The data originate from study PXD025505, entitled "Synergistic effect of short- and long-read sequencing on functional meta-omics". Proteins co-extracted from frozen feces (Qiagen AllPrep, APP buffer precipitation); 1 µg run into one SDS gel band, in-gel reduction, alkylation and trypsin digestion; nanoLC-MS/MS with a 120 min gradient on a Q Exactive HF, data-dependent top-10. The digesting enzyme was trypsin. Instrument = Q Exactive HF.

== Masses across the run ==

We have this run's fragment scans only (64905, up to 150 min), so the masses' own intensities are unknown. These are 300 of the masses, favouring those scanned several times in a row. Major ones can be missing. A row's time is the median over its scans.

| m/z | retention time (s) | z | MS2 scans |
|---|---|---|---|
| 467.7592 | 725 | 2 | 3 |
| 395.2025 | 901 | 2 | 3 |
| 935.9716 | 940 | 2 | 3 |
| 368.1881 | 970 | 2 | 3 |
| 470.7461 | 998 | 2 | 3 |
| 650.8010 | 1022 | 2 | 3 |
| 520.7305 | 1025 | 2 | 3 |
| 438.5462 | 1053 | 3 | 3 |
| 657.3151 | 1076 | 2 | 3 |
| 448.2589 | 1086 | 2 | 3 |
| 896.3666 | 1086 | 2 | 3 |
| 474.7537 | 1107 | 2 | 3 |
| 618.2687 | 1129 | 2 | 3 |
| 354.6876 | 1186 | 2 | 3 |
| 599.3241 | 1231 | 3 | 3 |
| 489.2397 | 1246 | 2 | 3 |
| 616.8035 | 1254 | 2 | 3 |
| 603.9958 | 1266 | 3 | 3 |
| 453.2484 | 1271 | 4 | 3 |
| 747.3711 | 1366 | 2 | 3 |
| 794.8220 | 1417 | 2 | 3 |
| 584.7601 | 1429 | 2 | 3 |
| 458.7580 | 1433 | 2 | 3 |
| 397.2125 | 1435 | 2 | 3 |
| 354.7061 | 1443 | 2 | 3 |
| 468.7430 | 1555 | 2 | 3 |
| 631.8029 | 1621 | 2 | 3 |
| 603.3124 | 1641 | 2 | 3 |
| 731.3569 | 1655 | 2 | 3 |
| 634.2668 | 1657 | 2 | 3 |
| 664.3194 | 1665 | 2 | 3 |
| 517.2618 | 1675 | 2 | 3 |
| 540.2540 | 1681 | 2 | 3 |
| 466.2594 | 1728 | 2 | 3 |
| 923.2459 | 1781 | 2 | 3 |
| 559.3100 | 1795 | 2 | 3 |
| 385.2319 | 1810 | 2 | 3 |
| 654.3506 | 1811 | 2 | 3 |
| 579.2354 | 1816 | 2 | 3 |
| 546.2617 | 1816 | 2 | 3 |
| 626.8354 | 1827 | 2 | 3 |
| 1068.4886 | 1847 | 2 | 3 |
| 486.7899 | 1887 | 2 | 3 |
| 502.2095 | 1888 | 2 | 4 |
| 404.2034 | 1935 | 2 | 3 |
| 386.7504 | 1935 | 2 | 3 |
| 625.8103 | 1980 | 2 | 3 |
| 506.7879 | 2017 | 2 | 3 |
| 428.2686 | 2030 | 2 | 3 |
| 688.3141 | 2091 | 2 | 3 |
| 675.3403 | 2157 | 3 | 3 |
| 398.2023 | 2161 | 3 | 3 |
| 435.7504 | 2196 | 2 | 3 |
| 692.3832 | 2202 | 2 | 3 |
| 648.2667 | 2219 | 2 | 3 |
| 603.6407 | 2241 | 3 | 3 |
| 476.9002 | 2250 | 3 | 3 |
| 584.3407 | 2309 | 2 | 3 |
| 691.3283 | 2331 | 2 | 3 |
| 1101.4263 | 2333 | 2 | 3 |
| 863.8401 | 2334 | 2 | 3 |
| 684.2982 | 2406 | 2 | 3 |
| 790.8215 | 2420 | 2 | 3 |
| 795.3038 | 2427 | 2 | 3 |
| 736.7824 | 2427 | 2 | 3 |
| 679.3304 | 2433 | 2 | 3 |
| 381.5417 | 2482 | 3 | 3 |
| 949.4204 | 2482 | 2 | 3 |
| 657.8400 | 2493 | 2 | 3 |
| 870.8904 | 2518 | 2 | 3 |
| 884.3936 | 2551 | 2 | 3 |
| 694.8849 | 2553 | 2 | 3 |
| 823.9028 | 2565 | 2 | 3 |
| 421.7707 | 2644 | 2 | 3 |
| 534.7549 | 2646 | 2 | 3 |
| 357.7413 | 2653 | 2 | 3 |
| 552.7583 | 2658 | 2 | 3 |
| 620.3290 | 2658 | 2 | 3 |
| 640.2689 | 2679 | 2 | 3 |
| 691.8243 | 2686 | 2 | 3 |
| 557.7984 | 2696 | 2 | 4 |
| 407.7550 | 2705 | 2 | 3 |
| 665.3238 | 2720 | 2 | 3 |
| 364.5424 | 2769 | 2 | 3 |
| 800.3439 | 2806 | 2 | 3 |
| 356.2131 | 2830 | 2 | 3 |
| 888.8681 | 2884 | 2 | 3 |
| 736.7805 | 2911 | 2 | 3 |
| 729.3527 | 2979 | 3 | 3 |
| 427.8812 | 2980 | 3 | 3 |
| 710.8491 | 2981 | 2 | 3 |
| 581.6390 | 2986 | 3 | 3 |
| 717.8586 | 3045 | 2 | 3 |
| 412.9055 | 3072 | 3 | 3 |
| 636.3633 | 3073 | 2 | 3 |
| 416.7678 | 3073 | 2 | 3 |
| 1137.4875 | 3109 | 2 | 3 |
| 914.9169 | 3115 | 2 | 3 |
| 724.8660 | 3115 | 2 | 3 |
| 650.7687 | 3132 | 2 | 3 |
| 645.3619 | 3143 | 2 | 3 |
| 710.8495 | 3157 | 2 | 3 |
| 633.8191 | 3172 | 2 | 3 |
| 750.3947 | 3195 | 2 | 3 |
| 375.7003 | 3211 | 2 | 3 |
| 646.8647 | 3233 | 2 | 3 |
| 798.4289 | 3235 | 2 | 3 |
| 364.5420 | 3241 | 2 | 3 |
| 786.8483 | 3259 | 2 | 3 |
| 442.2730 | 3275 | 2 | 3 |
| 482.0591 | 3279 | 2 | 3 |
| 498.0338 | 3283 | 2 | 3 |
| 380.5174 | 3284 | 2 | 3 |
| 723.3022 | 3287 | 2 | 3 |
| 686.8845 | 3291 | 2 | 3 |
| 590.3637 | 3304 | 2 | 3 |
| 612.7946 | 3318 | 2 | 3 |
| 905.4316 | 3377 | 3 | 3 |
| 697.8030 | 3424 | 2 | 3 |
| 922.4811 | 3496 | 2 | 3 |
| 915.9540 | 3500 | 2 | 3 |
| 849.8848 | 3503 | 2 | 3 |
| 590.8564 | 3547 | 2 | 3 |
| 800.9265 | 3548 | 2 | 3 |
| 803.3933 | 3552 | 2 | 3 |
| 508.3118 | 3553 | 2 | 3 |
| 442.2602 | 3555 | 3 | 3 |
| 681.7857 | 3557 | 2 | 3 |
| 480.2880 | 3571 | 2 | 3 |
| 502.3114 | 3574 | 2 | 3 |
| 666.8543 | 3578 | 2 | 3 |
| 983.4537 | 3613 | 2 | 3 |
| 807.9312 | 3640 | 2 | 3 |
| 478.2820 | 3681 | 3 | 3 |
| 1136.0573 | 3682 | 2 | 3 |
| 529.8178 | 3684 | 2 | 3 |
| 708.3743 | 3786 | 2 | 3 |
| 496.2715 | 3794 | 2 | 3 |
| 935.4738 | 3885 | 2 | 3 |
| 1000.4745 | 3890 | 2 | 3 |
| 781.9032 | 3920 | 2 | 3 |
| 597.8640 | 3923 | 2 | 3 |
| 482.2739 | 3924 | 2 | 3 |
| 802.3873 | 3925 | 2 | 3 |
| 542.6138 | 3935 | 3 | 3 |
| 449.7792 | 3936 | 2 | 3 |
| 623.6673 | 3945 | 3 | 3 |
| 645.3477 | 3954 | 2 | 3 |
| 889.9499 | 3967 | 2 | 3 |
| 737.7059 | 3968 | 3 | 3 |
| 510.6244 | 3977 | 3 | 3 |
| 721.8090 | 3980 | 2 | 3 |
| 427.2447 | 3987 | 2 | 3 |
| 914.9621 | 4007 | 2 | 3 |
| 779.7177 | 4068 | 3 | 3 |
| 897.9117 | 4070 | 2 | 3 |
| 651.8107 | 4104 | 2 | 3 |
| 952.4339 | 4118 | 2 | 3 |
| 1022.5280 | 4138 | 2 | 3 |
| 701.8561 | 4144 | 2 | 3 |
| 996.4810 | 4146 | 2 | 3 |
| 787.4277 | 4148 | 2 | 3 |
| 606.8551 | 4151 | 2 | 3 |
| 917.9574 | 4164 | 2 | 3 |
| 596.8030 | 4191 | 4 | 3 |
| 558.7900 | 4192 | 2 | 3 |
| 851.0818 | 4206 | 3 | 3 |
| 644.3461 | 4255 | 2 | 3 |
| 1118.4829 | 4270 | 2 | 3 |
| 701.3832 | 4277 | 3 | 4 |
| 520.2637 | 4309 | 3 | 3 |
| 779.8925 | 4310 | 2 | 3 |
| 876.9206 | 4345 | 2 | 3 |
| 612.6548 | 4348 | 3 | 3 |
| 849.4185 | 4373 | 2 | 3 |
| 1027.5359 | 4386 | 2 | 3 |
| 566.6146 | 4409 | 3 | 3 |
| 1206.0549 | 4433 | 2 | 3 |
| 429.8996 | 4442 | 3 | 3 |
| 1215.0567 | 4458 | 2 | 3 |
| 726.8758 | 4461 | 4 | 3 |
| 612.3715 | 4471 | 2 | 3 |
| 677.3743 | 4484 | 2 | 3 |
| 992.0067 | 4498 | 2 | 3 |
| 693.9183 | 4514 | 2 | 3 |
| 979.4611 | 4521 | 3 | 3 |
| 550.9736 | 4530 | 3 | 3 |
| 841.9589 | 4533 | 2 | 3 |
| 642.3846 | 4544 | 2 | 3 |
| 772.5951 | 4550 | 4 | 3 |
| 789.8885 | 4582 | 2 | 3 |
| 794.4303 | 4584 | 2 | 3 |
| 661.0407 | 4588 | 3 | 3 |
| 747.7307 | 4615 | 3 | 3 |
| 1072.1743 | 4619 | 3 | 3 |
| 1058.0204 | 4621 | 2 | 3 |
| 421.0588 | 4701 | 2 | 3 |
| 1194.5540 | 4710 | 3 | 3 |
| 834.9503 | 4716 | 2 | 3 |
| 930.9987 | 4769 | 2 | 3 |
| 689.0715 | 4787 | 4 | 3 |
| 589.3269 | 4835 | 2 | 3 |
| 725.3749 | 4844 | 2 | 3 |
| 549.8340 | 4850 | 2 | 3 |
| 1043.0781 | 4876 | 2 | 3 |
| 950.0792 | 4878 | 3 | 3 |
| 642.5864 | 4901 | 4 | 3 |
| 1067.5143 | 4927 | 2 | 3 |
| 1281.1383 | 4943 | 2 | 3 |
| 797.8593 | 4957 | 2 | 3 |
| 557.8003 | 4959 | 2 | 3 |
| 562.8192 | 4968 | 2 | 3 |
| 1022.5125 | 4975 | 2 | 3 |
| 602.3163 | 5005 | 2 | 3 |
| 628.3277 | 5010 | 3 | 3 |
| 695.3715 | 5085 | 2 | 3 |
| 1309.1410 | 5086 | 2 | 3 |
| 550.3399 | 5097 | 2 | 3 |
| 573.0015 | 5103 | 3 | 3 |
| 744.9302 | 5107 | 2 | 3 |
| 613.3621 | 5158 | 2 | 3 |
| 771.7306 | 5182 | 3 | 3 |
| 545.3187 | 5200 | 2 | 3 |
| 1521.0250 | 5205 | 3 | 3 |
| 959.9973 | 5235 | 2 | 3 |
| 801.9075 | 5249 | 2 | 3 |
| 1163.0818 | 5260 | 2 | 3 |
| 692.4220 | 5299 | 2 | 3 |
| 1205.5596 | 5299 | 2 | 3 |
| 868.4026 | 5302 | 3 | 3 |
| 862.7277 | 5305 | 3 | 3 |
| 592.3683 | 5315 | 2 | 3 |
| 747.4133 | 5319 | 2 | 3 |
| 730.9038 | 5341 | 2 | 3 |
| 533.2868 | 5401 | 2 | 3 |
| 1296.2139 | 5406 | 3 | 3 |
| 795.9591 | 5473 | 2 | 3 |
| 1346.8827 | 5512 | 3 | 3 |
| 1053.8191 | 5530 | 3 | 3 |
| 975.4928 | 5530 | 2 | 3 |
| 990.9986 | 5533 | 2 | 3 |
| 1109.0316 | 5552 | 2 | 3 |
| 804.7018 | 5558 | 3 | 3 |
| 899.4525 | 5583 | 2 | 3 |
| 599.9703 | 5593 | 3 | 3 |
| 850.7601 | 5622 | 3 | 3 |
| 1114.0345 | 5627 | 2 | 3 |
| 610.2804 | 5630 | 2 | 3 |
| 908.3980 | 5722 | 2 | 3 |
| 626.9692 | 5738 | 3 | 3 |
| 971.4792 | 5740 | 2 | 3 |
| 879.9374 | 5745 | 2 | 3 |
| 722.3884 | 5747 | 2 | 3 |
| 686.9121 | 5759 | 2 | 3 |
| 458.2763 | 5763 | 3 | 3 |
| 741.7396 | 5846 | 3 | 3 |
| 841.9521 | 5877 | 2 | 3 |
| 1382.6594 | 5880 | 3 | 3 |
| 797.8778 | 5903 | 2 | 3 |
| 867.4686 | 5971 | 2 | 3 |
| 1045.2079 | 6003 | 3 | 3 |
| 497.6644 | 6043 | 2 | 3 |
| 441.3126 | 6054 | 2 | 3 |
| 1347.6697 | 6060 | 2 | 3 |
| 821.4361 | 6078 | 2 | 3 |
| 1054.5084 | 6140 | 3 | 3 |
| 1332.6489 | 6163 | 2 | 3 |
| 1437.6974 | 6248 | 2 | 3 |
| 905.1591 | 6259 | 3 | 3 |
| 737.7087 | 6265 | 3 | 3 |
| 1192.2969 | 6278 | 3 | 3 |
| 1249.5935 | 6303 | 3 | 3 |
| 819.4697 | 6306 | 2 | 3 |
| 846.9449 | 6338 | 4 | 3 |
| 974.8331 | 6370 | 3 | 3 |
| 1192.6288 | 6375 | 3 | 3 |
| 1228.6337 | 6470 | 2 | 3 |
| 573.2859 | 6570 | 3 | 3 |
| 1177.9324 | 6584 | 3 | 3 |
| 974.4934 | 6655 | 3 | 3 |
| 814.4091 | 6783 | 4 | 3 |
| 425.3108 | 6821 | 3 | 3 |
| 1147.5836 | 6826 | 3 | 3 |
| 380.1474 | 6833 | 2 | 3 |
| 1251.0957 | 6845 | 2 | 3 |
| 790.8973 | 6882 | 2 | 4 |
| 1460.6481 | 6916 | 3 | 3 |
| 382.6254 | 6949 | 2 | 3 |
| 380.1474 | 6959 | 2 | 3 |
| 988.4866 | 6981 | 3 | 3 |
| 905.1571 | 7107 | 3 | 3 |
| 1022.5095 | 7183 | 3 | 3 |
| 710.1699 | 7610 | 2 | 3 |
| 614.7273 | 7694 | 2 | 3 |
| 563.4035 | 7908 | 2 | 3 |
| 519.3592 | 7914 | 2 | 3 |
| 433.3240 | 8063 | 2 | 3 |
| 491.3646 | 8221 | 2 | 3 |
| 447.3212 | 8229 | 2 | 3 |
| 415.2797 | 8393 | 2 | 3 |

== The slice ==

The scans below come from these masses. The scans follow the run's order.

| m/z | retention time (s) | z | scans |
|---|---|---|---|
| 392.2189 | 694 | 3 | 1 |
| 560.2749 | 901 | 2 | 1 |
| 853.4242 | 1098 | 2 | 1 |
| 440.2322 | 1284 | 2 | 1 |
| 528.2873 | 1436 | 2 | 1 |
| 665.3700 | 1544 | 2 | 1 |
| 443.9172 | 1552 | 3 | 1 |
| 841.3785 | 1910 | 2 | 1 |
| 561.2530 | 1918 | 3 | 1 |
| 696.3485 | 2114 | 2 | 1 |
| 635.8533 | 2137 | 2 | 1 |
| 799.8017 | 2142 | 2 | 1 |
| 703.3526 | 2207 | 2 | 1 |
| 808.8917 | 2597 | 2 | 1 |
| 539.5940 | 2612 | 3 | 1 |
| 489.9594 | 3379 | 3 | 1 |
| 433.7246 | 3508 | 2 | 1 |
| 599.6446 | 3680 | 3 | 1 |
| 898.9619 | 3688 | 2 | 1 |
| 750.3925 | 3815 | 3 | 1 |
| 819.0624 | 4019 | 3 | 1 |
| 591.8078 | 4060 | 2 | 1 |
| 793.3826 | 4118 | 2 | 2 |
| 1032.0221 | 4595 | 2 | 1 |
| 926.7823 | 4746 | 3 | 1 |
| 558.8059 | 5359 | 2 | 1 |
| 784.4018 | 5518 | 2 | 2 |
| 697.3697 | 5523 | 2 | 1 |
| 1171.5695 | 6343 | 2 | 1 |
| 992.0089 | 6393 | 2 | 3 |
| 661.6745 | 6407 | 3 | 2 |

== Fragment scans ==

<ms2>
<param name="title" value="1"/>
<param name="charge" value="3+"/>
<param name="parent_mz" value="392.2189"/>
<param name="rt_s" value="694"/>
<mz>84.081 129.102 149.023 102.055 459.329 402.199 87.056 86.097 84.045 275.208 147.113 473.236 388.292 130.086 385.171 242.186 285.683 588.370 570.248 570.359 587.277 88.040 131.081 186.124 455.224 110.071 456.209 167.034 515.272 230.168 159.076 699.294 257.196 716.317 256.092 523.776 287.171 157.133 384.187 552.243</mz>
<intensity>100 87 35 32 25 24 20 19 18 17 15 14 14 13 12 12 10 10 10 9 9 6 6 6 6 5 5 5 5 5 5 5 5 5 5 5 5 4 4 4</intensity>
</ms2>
Top candidate: KGTDANEALKK 99%
Annotated peaks: 147.11 [y1], 275.21 [y2], 388.29 [y3], 459.33 [y4], 230.17 [y4++], 588.37 [y5], 523.78 [y10++], 186.12 [b2], 287.17 [b3], 402.20 [b4], 473.24 [b5], 587.28 [b6], 716.32 [b7], 129.10 [y1-H2O], 130.09 [y1-NH3], 257.20 [y2-H2O], 570.36 [y5-H2O], 285.68 [y5-H2O++], 384.19 [b4-H2O], 385.17 [b4-NH3], 455.22 [b5-H2O], 456.21 [b5-NH3], 570.25 [b6-NH3], 699.29 [b7-NH3], 131.08 [GT-CO internal], 159.08 [GT internal], 242.19 [LK internal], 84.05 [Imm-E-H2O], 84.08 [Imm-K-NH3], 86.10 [Imm-L/I], 87.06 [Imm-N], 88.04 [Imm-D], 102.06 [Imm-E]

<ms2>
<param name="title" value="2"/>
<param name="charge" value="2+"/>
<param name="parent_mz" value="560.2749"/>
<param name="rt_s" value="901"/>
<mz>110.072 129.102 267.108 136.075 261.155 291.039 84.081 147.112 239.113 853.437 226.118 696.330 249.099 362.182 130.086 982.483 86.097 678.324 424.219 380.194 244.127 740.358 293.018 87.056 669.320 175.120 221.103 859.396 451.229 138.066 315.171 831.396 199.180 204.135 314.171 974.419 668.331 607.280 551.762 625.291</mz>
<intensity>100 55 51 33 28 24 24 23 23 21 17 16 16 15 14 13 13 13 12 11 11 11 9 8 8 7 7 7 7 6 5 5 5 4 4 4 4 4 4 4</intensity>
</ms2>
Top candidate: HELASSAYNK 99%
Annotated peaks: 147.11 [y1], 261.16 [y2], 424.22 [y3], 669.32 [y6], 740.36 [y7], 853.44 [y8], 982.48 [y9], 267.11 [b2], 380.19 [b3], 451.23 [b4], 625.29 [b6], 696.33 [b7], 859.40 [b8], 129.10 [y1-H2O], 130.09 [y1-NH3], 244.13 [y2-NH3], 249.10 [b2-H2O], 362.18 [b3-H2O], 607.28 [b6-H2O], 678.32 [b7-H2O], 239.11 [a2], 668.33 [a7], 831.40 [a8], 551.76 [precursor-NH3++], 314.17 [ELA internal], 84.08 [Imm-K-NH3], 86.10 [Imm-L/I], 87.06 [Imm-N], 110.07 [Imm-H], 136.08 [Imm-Y]

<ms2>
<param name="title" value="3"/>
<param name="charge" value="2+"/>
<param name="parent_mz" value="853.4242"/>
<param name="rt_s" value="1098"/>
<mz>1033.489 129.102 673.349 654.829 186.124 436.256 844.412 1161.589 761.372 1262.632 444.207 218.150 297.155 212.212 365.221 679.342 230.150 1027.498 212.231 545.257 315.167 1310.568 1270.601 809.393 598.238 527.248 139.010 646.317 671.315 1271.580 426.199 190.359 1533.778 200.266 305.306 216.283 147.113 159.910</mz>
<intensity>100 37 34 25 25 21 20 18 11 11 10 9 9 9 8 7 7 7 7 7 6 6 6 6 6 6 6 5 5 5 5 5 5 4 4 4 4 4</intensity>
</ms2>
Top candidate: GKEETKPQEAGDAFAK 99%
Annotated peaks: 147.11 [y1], 218.15 [y2], 365.22 [y3], 436.26 [y4], 679.34 [y7], 1033.49 [y10], 1161.59 [y11], 1262.63 [y12], 186.12 [b2], 315.17 [b3], 444.21 [b4], 545.26 [b5], 673.35 [b6], 1027.50 [b9], 1270.60 [b12], 671.32 [b13++], 129.10 [y1-H2O], 297.16 [b3-H2O], 426.20 [b4-H2O], 527.25 [b5-H2O], 844.41 [precursor-H2O++], 230.15 [TK internal]

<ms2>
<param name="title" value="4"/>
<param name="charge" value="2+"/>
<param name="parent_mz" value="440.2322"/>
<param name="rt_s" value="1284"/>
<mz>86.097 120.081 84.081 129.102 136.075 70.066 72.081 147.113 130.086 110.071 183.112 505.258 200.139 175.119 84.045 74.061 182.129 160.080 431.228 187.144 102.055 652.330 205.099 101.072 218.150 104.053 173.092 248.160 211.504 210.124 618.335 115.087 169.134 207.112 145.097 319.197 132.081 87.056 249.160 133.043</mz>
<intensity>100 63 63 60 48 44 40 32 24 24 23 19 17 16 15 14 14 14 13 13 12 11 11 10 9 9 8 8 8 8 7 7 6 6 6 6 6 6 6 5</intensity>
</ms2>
Top candidate: QVFGEATK 90%
Annotated peaks: 147.11 [y1], 248.16 [y2], 319.20 [y3], 505.26 [y5], 652.33 [y6], 129.10 [y1-H2O], 130.09 [y1-NH3], 210.12 [b2-H2O], 101.07 [a1], 200.14 [a2], 431.23 [precursor-H2O++], 72.08 [Imm-V], 74.06 [Imm-T], 84.05 [Imm-E-H2O], 84.08 [Imm-K-NH3], 102.06 [Imm-E], 120.08 [Imm-F]

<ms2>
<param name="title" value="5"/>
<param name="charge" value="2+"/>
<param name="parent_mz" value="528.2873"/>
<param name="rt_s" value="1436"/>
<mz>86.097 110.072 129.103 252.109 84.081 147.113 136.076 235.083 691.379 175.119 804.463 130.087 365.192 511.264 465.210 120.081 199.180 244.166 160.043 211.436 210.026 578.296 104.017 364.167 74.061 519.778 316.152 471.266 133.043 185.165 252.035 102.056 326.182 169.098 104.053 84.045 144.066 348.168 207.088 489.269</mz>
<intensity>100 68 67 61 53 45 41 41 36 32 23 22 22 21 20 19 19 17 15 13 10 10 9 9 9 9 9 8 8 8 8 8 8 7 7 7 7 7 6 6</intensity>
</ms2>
Top candidate: NHLLLTGC[Carbamidomethyl]K 99%
Annotated peaks: 147.11 [y1], 364.17 [y3], 465.21 [y4], 578.30 [y5], 691.38 [y6], 804.46 [y7], 471.27 [y8++], 252.11 [b2], 365.19 [b3], 129.10 [y1-H2O], 130.09 [y1-NH3], 235.08 [b2-NH3], 348.17 [b3-NH3], 519.78 [precursor-NH3++], 74.06 [Imm-T], 84.08 [Imm-K-NH3], 86.10 [Imm-L/I], 110.07 [Imm-H], 133.04 [Imm-C(cam)]

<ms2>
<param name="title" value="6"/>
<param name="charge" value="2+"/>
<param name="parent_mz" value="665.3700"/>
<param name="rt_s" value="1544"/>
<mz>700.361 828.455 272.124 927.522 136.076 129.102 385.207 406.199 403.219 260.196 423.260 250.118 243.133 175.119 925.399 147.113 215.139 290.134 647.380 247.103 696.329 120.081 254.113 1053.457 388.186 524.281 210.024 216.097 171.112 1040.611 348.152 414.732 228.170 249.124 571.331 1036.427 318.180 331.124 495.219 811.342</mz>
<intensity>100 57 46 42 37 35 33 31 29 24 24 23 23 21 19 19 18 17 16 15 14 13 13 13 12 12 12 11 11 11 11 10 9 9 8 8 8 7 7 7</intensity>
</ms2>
Top candidate: STTLVKPAEVER 99%
Annotated peaks: 175.12 [y1], 700.36 [y6], 828.46 [y7], 414.73 [y7++], 1040.61 [y9], 571.33 [y10++], 290.13 [b3], 403.22 [b4], 927.52 [b9], 272.12 [b3-H2O], 385.21 [b4-H2O], 215.14 [TL internal], 228.17 [VK internal]
Probably mixed in: NYQNDGDSVYR (2+, m/z 665.79): 524.28 [y4], 696.33 [y6], 925.40 [y8], 1053.46 [y9]

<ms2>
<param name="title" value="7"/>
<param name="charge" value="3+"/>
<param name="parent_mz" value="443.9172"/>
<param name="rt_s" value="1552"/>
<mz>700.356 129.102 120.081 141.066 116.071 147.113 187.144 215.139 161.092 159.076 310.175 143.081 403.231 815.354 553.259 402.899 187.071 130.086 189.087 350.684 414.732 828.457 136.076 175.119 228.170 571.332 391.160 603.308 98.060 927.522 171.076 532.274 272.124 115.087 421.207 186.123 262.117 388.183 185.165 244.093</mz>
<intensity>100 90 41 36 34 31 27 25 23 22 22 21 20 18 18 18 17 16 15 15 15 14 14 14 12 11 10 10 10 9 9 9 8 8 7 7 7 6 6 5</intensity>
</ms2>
The same neutral mass as scan 6, at another charge and at about the same time. Recurring here: that scan's b9, y1, y6, y7, y7++ and y10++.
Top candidate: STTLVKPAEVER 99%
Annotated peaks: 175.12 [y1], 403.23 [y3], 532.27 [y4], 603.31 [y5], 700.36 [y6], 350.68 [y6++], 828.46 [y7], 414.73 [y7++], 571.33 [y10++], 189.09 [b2], 927.52 [b9], 171.08 [b2-H2O], 272.12 [b3-H2O], 161.09 [a2]

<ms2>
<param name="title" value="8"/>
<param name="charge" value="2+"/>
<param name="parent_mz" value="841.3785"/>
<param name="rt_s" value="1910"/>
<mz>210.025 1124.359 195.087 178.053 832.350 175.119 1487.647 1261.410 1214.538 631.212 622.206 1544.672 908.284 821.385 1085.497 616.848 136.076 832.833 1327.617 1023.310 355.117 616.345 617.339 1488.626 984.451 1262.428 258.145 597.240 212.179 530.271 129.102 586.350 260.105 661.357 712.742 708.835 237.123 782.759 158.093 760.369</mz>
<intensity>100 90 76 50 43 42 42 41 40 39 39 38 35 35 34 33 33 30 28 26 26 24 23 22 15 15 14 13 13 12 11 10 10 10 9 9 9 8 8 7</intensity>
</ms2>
Top candidate: HGC[Carbamidomethyl]LETYC[Carbamidomethyl]SATGVAR 99%
Annotated peaks: 175.12 [y1], 661.36 [y7], 821.39 [y8], 984.45 [y9], 1085.50 [y10], 1214.54 [y11], 1327.62 [y12], 1487.65 [y13], 1544.67 [y14], 195.09 [b2], 355.12 [b3], 597.24 [b5], 158.09 [y1-NH3], 258.15 [TGV internal], 136.08 [Imm-Y]

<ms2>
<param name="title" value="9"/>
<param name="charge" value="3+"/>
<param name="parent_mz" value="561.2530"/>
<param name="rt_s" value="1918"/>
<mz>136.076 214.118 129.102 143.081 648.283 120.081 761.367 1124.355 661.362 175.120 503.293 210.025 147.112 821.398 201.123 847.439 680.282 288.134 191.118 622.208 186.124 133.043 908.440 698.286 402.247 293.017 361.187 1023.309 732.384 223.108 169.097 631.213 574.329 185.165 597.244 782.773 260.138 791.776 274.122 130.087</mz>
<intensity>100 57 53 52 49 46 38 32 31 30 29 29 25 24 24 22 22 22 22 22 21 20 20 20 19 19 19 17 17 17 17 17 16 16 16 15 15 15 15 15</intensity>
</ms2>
Same neutral mass as scan 8, at another charge and at about the same time. Recurring here: scan 8's b5, y1, y7 and y8.
Top candidate: HGC[Carbamidomethyl]LETYC[Carbamidomethyl]SATGVAR 99%
Annotated peaks: 175.12 [y1], 402.25 [y4], 503.29 [y5], 574.33 [y6], 661.36 [y7], 821.40 [y8], 597.24 [b5], 698.29 [b6], 680.28 [b6-H2O], 133.04 [Imm-C(cam)], 136.08 [Imm-Y]

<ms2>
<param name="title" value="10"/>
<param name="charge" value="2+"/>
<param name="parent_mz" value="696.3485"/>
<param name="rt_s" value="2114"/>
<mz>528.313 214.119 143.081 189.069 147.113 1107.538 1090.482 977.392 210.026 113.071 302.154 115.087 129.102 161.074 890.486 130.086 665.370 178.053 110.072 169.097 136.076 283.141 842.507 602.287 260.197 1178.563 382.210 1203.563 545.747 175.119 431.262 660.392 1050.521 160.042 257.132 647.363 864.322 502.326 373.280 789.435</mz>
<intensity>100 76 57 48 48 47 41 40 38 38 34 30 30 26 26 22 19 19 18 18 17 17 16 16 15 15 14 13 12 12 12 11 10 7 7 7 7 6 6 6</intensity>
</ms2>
Top candidate: AAAAGC[Carbamidomethyl]TESAEILK 99%
Annotated peaks: 147.11 [y1], 260.20 [y2], 373.28 [y3], 502.33 [y4], 660.39 [y6], 789.44 [y7], 890.49 [y8], 1050.52 [y9], 1107.54 [y10], 1178.56 [y11], 143.08 [b2], 214.12 [b3], 129.10 [y1-H2O], 130.09 [y1-NH3], 115.09 [a2]

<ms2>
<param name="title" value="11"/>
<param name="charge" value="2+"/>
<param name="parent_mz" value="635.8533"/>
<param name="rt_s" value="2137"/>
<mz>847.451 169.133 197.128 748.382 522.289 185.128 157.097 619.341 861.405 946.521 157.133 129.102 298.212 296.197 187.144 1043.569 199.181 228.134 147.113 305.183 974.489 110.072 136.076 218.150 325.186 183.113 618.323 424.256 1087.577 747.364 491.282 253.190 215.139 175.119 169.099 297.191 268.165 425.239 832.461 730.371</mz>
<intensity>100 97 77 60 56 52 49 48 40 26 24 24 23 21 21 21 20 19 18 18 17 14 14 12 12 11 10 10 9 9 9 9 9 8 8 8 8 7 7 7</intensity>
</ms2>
Top candidate: VGAPVVEGASVSAK 99%
Annotated peaks: 147.11 [y1], 218.15 [y2], 305.18 [y3], 491.28 [y5], 619.34 [y7], 748.38 [y8], 847.45 [y9], 946.52 [y10], 1043.57 [y11], 522.29 [y11++], 157.10 [b2], 228.13 [b3], 325.19 [b4], 424.26 [b5], 730.37 [y8-H2O], 129.10 [a2], 297.19 [a4], 169.10 [AP internal], 169.13 [PV-CO internal], 197.13 [PV internal], 268.17 [APV internal], 296.20 [PVV internal], 425.24 [PVVE internal]

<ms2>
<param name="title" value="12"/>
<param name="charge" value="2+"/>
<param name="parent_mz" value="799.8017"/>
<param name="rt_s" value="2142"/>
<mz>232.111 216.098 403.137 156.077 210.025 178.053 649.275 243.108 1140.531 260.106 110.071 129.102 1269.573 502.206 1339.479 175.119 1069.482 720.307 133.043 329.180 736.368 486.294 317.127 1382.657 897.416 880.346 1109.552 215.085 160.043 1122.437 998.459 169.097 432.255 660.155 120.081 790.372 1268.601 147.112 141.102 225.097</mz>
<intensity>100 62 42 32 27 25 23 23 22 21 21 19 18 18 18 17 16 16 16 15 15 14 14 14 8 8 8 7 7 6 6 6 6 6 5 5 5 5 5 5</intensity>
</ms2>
Top candidate: C[Carbamidomethyl]VGC[Carbamidomethyl]NQC[Carbamidomethyl]AFVC[Carbamidomethyl]SH 99%
Annotated peaks: 156.08 [y1], 243.11 [y2], 403.14 [y3], 502.21 [y4], 649.28 [y5], 720.31 [y6], 880.35 [y7], 1122.44 [y9], 260.11 [b2], 317.13 [b3], 225.10 [y2-H2O], 133.04 [a1], 232.11 [a2], 110.07 [Imm-H], 120.08 [Imm-F]

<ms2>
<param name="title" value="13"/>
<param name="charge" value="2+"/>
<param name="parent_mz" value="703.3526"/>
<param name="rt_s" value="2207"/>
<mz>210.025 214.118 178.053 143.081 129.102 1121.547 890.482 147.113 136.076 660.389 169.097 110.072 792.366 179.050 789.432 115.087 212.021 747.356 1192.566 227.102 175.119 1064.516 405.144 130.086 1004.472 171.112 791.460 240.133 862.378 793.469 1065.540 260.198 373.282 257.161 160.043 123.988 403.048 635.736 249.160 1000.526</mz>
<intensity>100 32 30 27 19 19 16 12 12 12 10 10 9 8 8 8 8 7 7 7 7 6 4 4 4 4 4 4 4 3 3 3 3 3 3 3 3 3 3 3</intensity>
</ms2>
Compared with scan 10, this peptide measures about 14.01 Da heavier. Recurring here: scan 10's b2, b3, y1, y2, y3, y6, y7 and y8. Shifted by that mass: scan 10's y9 to 1064.52, y10 to 1121.55.
Top candidate: AAAAGC[Propionamide]TESAEILK 90%
Annotated peaks: 147.11 [y1], 260.20 [y2], 373.28 [y3], 660.39 [y6], 789.43 [y7], 890.48 [y8], 1064.52 [y9], 1121.55 [y10], 143.08 [b2], 214.12 [b3], 129.10 [y1-H2O], 130.09 [y1-NH3], 115.09 [a2], 405.14 [C[Propionamide]TE internal]

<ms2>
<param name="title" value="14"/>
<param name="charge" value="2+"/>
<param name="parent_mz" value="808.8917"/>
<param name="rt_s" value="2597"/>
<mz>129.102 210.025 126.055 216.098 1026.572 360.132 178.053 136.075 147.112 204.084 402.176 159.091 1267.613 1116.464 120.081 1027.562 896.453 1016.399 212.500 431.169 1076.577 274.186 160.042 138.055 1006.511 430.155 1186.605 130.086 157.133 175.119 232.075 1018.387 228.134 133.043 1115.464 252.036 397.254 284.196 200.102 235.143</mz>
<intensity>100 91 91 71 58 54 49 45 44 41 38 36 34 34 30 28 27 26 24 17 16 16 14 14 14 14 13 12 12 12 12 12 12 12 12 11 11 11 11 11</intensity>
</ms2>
Top candidate: C[Carbamidomethyl]AQAC[Carbamidomethyl]PYNAIAHLK 90%
Annotated peaks: 147.11 [y1], 397.25 [y3], 1026.57 [y9], 1186.61 [y10], 232.08 [b2], 360.13 [b3], 431.17 [b4], 129.10 [y1-H2O], 130.09 [y1-NH3], 1018.39 [b9-H2O], 133.04 [a1], 136.08 [Imm-Y]

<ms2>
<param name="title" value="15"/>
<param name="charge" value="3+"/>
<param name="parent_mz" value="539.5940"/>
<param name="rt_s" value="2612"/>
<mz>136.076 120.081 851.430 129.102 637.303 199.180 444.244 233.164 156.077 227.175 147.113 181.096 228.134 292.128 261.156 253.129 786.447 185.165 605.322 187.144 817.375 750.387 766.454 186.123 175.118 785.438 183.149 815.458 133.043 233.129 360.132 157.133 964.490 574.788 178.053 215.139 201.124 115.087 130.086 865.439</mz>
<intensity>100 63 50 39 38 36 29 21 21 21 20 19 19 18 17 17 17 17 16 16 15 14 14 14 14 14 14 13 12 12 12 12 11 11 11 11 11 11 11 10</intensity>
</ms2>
Top candidate: C[Carbamidomethyl]AQAC[Carbamidomethyl]PYNAIAHLK 60%; or something else 40%
Annotated peaks: 147.11 [y1], 766.45 [y7], 360.13 [b3], 129.10 [y1-H2O], 130.09 [y1-NH3], 133.04 [a1], 136.08 [Imm-Y]

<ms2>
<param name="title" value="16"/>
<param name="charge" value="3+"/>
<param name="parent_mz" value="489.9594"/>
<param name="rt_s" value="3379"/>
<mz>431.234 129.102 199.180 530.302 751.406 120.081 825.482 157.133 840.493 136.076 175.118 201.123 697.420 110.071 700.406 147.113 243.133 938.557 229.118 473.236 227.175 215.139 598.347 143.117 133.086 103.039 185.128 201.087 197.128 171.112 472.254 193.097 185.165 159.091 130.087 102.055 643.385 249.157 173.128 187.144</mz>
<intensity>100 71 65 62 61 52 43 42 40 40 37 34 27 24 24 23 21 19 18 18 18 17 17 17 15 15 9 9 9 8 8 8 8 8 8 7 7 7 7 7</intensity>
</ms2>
Top candidate: KGEILGVAGLVGAQR 99%
Annotated peaks: 175.12 [y1], 431.23 [y4], 530.30 [y5], 643.39 [y6], 700.41 [y7], 598.35 [b6], 697.42 [b7], 825.48 [b9], 938.56 [b10], 102.06 [Imm-E]

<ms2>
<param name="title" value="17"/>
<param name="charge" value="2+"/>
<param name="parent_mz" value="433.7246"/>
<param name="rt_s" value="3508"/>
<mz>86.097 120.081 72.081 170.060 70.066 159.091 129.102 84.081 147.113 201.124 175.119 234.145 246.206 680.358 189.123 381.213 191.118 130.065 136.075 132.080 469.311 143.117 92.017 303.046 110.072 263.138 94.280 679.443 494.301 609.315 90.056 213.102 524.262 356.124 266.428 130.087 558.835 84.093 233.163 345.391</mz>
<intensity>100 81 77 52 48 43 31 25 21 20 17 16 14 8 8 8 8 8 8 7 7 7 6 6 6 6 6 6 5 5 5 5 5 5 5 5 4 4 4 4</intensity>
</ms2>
Top candidate: WADIFSK 95%
Annotated peaks: 147.11 [y1], 234.15 [y2], 381.21 [y3], 494.30 [y4], 609.32 [y5], 680.36 [y6], 129.10 [y1-H2O], 130.09 [y1-NH3], 84.08 [Imm-K-NH3], 86.10 [Imm-L/I], 120.08 [Imm-F], 159.09 [Imm-W]

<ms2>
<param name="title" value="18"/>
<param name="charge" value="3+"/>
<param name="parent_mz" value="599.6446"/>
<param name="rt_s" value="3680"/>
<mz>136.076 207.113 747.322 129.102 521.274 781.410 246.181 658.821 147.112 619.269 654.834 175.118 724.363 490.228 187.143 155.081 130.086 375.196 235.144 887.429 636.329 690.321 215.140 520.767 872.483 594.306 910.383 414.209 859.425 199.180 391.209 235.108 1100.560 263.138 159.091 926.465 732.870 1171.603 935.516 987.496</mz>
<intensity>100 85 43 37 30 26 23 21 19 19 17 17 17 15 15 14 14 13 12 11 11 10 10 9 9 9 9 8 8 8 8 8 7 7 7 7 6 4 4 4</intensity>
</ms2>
Top candidate: SFPGVHALDHVNFEVK selected as M+1 99%
Annotated peaks: 147.11 [y1], 246.18 [y2], 636.33 [y5], 987.50 [y8], 1100.56 [y9], 1171.60 [y10], 654.83 [y11++], 732.87 [y13++], 781.41 [y14++], 521.27 [y14+++], 235.11 [b2], 129.10 [y1-H2O], 130.09 [y1-NH3], 724.36 [y13-NH3++], 207.11 [a2], 391.21 [PGVH internal], 490.23 [VNFE internal]

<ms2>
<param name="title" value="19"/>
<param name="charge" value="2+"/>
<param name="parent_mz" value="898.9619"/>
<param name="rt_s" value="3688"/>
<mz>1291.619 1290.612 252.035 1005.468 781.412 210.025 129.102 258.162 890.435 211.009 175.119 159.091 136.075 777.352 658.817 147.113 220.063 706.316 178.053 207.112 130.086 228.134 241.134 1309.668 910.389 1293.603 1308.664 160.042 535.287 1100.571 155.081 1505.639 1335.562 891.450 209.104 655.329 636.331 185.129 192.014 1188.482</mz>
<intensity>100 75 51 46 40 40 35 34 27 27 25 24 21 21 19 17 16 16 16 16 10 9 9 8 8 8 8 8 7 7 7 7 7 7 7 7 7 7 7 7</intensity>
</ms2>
Top candidate: SFPGVHALDHVNFEVK selected as M+1 85%; or something else 15%
Annotated peaks: 147.11 [y1], 636.33 [y5], 1100.57 [y9], 1308.66 [y11], 781.41 [y14++], 129.10 [y1-H2O], 130.09 [y1-NH3], 207.11 [a2], 1309.67 [y11 isotope]

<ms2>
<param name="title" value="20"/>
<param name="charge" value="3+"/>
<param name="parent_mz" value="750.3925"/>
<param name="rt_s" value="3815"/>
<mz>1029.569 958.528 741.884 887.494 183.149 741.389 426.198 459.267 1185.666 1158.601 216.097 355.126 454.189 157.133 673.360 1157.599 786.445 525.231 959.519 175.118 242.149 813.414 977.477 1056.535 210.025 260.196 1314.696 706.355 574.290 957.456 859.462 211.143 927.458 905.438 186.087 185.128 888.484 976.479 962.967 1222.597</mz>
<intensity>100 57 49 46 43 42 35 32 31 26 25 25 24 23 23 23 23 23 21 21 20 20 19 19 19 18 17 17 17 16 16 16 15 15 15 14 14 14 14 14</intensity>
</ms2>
Top candidate: IPIDLHTHYTSGVASMTYLK selected as M+2 85%; or something else 15%
Annotated peaks: 260.20 [y2], 813.41 [y7], 1056.54 [y10], 211.14 [b2], 183.15 [a2]

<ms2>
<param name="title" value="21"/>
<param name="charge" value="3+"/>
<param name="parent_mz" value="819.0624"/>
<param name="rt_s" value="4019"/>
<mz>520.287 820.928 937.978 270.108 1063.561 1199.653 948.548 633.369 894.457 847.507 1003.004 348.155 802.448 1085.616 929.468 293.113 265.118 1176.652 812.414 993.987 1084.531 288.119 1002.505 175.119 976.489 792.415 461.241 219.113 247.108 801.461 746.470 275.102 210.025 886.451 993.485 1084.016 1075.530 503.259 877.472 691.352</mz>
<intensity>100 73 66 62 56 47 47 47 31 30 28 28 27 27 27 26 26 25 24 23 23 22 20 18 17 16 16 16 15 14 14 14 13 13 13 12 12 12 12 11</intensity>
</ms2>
Top candidate: GTEYESFGGNNVNHTTILPFTR selected as M+1 99%
Annotated peaks: 175.12 [y1], 520.29 [y4], 633.37 [y5], 847.51 [y7], 948.55 [y8], 1085.62 [y9], 1199.65 [y10], 792.42 [y14++], 820.93 [y15++], 894.46 [y16++], 937.98 [y17++], 1002.51 [y18++], 1084.02 [y19++], 288.12 [b3], 503.26 [y4-NH3], 812.41 [y15-NH3++], 929.47 [y17-NH3++], 993.49 [y18-H2O++], 993.99 [y18-NH3++], 1075.53 [y19-NH3++], 270.11 [b3-H2O], 265.12 [EY-CO internal], 275.10 [EY-H2O internal], 293.11 [EY internal], 1003.00 [y18++ isotope]

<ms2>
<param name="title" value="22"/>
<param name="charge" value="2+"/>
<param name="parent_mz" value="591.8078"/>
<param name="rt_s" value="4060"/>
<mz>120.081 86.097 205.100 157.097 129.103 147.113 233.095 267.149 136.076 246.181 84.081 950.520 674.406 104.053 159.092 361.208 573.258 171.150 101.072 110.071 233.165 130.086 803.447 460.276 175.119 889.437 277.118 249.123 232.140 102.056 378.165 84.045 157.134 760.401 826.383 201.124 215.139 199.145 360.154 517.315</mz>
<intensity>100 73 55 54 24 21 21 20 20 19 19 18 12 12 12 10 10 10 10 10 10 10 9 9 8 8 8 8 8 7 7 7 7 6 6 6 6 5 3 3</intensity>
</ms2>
Top candidate: TMFETIVDVK 99%
Annotated peaks: 147.11 [y1], 246.18 [y2], 361.21 [y3], 460.28 [y4], 674.41 [y6], 803.45 [y7], 950.52 [y8], 233.10 [b2], 129.10 [y1-H2O], 130.09 [y1-NH3], 205.10 [a2], 215.14 [TI internal], 249.12 [FE-CO internal], 277.12 [FE internal], 360.15 [FET-H2O internal], 378.17 [FET internal], 84.05 [Imm-E-H2O], 84.08 [Imm-K-NH3], 86.10 [Imm-L/I], 102.06 [Imm-E], 104.05 [Imm-M], 120.08 [Imm-F]

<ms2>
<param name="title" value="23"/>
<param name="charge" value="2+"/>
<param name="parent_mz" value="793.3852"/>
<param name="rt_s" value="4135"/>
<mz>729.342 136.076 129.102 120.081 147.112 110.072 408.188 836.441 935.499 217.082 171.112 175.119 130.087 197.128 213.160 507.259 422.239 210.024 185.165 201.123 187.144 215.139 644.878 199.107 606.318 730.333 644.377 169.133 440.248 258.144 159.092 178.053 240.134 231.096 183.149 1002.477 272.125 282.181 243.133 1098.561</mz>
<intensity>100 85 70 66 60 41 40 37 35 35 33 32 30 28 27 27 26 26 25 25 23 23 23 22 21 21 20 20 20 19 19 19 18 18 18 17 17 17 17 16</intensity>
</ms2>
Top candidate: VGDTDYVMVVVTC[Carbamidomethyl]K 99%
Annotated peaks: 147.11 [y1], 408.19 [y3], 507.26 [y4], 606.32 [y5], 836.44 [y7], 935.50 [y8], 1098.56 [y9], 272.13 [b3], 130.09 [y1-NH3], 129.10 [a2], 136.08 [Imm-Y]

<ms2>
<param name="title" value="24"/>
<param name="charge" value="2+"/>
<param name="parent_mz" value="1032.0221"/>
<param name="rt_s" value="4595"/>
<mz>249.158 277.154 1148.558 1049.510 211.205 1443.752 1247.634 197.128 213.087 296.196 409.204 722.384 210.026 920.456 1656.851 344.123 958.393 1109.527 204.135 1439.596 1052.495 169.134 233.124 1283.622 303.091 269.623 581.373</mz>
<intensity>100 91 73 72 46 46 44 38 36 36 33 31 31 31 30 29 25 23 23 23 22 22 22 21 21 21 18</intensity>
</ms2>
Top candidate: LYMPDPVVVEDQSITTAGK 90%
Annotated peaks: 204.14 [y2], 920.46 [y9], 1049.51 [y10], 1148.56 [y11], 1247.63 [y12], 1443.75 [y14], 722.38 [y14++], 277.15 [b2], 249.16 [a2], 169.13 [PV-CO internal], 197.13 [PV internal], 213.09 [PD internal], 296.20 [PVV internal], 344.12 [MPD internal], 409.20 [PDPV internal]

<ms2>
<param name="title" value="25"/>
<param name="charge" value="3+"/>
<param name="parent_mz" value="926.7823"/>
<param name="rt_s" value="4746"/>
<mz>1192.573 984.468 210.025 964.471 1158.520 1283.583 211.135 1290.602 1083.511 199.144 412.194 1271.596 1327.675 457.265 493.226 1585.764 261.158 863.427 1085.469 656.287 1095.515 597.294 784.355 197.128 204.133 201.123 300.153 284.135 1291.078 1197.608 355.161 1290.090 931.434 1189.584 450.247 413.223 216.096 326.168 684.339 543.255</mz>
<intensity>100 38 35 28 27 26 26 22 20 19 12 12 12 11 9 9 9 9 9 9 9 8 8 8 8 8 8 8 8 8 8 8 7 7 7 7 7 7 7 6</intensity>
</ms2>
Top candidate: LADIGYHC[Carbamidomethyl]VEISQVPMTAENVAGFR selected as M+1 85%; or something else 15%
Annotated peaks: 450.25 [y4], 863.43 [y8], 964.47 [y9], 1095.52 [y10], 1192.57 [y11], 300.15 [b3], 1158.52 [b10], 1271.60 [b11], 1585.76 [b14], 984.47 [b18-H2O++], 197.13 [VP internal], 201.12 [IS internal], 216.10 [SQ internal]

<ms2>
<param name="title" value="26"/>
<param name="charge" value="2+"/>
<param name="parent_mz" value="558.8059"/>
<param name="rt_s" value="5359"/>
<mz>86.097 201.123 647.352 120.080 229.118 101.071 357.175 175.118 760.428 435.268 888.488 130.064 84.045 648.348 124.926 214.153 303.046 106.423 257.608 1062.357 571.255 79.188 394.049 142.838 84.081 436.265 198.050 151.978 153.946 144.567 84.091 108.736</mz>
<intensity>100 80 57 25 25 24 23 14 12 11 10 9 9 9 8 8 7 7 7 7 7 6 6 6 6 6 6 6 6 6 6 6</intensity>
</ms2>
Top candidate: DIQIPDFLR 99%
Annotated peaks: 175.12 [y1], 435.27 [y3], 647.35 [y5], 760.43 [y6], 888.49 [y7], 229.12 [b2], 357.18 [b3], 201.12 [a2], 84.05 [Imm-Q-NH3], 86.10 [Imm-L/I], 101.07 [Imm-Q], 120.08 [Imm-F]

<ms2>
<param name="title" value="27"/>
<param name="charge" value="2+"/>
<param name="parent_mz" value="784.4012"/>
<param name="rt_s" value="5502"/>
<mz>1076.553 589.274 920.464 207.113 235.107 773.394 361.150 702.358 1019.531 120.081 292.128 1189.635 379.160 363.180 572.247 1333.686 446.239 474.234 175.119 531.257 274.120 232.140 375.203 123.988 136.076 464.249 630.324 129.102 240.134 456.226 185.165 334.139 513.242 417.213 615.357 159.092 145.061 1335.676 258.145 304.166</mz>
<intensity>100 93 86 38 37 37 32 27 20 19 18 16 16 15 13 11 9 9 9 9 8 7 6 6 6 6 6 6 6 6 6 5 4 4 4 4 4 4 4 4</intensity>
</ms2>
Top candidate: SFGSIGVFAIPEMGR 99%
Annotated peaks: 175.12 [y1], 232.14 [y2], 363.18 [y3], 589.27 [y5], 702.36 [y6], 773.39 [y7], 920.46 [y8], 1019.53 [y9], 1076.55 [y10], 1189.64 [y11], 1333.69 [y13], 235.11 [b2], 292.13 [b3], 379.16 [b4], 572.25 [y5-NH3], 274.12 [b3-H2O], 361.15 [b4-H2O], 474.23 [b5-H2O], 531.26 [b6-H2O], 630.32 [b7-H2O], 207.11 [a2], 145.06 [GS internal], 240.13 [GSI-H2O internal], 258.15 [GSI internal], 304.17 [GVF internal], 375.20 [GVFA internal], 120.08 [Imm-F]

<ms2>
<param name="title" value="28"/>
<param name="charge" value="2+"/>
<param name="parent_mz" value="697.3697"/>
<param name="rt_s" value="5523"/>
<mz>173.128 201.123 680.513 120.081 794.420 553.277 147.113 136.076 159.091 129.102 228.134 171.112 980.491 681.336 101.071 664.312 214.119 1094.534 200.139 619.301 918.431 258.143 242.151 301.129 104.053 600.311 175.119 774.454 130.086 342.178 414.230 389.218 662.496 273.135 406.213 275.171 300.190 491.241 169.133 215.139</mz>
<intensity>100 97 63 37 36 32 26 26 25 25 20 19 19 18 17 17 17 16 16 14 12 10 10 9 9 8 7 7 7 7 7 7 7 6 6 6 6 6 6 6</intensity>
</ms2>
Top candidate: SLVNWIQFMQK 99%
Annotated peaks: 147.11 [y1], 275.17 [y2], 406.21 [y3], 553.28 [y4], 681.34 [y5], 794.42 [y6], 980.49 [y7], 1094.53 [y8], 201.12 [b2], 300.19 [b3], 414.23 [b4], 600.31 [b5], 129.10 [y1-H2O], 130.09 [y1-NH3], 258.14 [y2-NH3], 664.31 [y5-NH3], 173.13 [a2], 214.12 [VN internal], 242.15 [IQ internal], 273.14 [NW-CO internal], 301.13 [NW internal], 389.22 [IQF internal], 101.07 [Imm-Q], 104.05 [Imm-M], 120.08 [Imm-F], 159.09 [Imm-W]

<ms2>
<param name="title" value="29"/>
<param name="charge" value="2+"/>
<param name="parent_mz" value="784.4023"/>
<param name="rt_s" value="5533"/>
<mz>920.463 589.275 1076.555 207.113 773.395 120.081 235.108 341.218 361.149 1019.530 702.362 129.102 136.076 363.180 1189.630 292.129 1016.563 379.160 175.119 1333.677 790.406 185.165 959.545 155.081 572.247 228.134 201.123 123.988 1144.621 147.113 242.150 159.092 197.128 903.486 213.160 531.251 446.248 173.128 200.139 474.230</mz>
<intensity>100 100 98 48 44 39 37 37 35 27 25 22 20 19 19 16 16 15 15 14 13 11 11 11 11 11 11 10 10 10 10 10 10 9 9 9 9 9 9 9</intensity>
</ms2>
Same precursor as scan 27. Shared peaks include scan 27's y3, y5, y6, y7, y8, y9, y10 and y11.
Top candidate: SFGSIGVFAIPEMGR 99%
Annotated peaks: 175.12 [y1], 363.18 [y3], 589.28 [y5], 702.36 [y6], 773.40 [y7], 920.46 [y8], 1019.53 [y9], 1076.56 [y10], 1189.63 [y11], 235.11 [b2], 292.13 [b3], 379.16 [b4], 572.25 [y5-NH3], 361.15 [b4-H2O], 474.23 [b5-H2O], 531.25 [b6-H2O], 207.11 [a2], 173.13 [SI-CO internal], 201.12 [SI internal], 120.08 [Imm-F]

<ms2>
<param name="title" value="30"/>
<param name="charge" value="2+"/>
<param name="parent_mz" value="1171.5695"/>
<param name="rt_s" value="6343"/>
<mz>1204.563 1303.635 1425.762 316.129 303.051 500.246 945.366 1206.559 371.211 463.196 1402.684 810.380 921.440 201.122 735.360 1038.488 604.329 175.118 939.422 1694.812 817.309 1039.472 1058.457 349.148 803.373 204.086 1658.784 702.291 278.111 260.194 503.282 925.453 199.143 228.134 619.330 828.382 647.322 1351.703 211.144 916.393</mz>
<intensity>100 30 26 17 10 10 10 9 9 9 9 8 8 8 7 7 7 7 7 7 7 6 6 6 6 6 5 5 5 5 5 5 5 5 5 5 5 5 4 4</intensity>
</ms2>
Top candidate: ALWEFYEVVPGEWMTDQIK selected as M+1 99%
Annotated peaks: 260.19 [y2], 503.28 [y4], 604.33 [y5], 735.36 [y6], 921.44 [y7], 1204.56 [y10], 1303.64 [y11], 1402.68 [y12], 1694.81 [y14], 371.21 [b3], 500.25 [b4], 647.32 [b5], 810.38 [b6], 939.42 [b7], 1038.49 [b8], 199.14 [VV internal], 316.13 [WE internal], 463.20 [WEF internal], 702.29 [PGEWMT internal]

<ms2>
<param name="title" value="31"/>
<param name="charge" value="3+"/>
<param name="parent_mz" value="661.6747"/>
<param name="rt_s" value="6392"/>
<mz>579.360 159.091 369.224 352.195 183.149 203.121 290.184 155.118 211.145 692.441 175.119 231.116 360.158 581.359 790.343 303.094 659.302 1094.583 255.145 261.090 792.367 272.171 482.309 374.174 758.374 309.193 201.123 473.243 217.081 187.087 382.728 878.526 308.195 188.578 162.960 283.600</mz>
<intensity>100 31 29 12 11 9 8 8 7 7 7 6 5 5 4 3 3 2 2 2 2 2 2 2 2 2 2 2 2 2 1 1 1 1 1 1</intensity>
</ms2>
Top candidate: VMELMDAVDTWIPLPPR 99%
Annotated peaks: 175.12 [y1], 272.17 [y2], 369.22 [y3], 482.31 [y4], 579.36 [y5], 290.18 [y5++], 692.44 [y6], 878.53 [y7], 231.12 [b2], 360.16 [b3], 473.24 [b4], 790.34 [b7], 255.15 [y2-NH3], 352.20 [y3-NH3], 203.12 [a2], 183.15 [IP-CO internal], 211.15 [IP internal], 217.08 [DT internal], 261.09 [ME internal], 308.20 [PLP internal], 374.17 [MEL internal], 159.09 [Imm-W]

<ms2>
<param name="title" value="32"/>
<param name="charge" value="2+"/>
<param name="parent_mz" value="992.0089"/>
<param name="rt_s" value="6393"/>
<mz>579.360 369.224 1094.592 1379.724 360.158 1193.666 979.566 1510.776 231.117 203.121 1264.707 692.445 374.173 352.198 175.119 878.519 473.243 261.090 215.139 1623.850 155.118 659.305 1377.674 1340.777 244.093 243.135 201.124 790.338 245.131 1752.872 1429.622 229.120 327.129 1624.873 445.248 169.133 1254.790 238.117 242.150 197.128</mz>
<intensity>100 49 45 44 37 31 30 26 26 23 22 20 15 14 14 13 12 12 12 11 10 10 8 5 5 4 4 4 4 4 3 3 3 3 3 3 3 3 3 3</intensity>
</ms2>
Same neutral mass as scan 31, in a different charge state and at about the same time. The peaks in common include that scan's b3, b4, b7, y1, y3, y5, y6 and y7.
Top candidate: VMELMDAVDTWIPLPPR 99%
Annotated peaks: 175.12 [y1], 369.22 [y3], 579.36 [y5], 692.45 [y6], 878.52 [y7], 979.57 [y8], 1094.59 [y9], 1193.67 [y10], 1264.71 [y11], 1379.72 [y12], 1510.78 [y13], 1623.85 [y14], 1752.87 [y15], 231.12 [b2], 360.16 [b3], 473.24 [b4], 790.34 [b7], 352.20 [y3-NH3], 203.12 [a2], 445.25 [a4], 215.14 [EL-CO internal], 243.14 [EL internal], 245.13 [LM internal], 261.09 [ME internal], 374.17 [MEL internal]

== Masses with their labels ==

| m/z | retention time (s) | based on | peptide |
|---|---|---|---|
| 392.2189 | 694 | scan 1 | KGTDANEALKK |
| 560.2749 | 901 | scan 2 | HELASSAYNK |
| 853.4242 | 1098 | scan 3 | GKEETKPQEAGDAFAK |
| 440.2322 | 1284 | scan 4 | QVFGEATK |
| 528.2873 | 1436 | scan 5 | NHLLLTGC[Carbamidomethyl]K |
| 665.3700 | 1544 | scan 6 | STTLVKPAEVER |
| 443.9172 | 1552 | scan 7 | STTLVKPAEVER |
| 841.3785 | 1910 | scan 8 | HGC[Carbamidomethyl]LETYC[Carbamidomethyl]SATGVAR |
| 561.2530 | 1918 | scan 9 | HGC[Carbamidomethyl]LETYC[Carbamidomethyl]SATGVAR |
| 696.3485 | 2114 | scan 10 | AAAAGC[Carbamidomethyl]TESAEILK |
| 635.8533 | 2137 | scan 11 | VGAPVVEGASVSAK |
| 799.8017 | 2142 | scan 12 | C[Carbamidomethyl]VGC[Carbamidomethyl]NQC[Carbamidomethyl]AFVC[Carbamidomethyl]SH |
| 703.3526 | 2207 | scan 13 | AAAAGC[Propionamide]TESAEILK |
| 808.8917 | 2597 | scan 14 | C[Carbamidomethyl]AQAC[Carbamidomethyl]PYNAIAHLK |
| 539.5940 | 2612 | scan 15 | C[Carbamidomethyl]AQAC[Carbamidomethyl]PYNAIAHLK (uncertain) |
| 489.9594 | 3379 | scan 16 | KGEILGVAGLVGAQR |
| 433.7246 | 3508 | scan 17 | WADIFSK |
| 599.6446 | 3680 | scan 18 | SFPGVHALDHVNFEVK selected as M+1 |
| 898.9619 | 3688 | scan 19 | SFPGVHALDHVNFEVK selected as M+1 |
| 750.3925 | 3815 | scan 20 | IPIDLHTHYTSGVASMTYLK selected as M+2 |
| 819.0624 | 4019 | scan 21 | GTEYESFGGNNVNHTTILPFTR selected as M+1 |
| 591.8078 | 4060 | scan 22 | TMFETIVDVK |
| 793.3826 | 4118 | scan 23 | VGDTDYVMVVVTC[Carbamidomethyl]K |
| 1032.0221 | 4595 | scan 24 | LYMPDPVVVEDQSITTAGK |
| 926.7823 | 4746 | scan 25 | LADIGYHC[Carbamidomethyl]VEISQVPMTAENVAGFR selected as M+1 |
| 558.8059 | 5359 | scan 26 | DIQIPDFLR |
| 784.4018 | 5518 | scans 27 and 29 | SFGSIGVFAIPEMGR |
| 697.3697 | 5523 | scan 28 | SLVNWIQFMQK |
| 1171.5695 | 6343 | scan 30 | ALWEFYEVVPGEWMTDQIK selected as M+1 |
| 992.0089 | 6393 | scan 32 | VMELMDAVDTWIPLPPR |
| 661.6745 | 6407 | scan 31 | VMELMDAVDTWIPLPPR |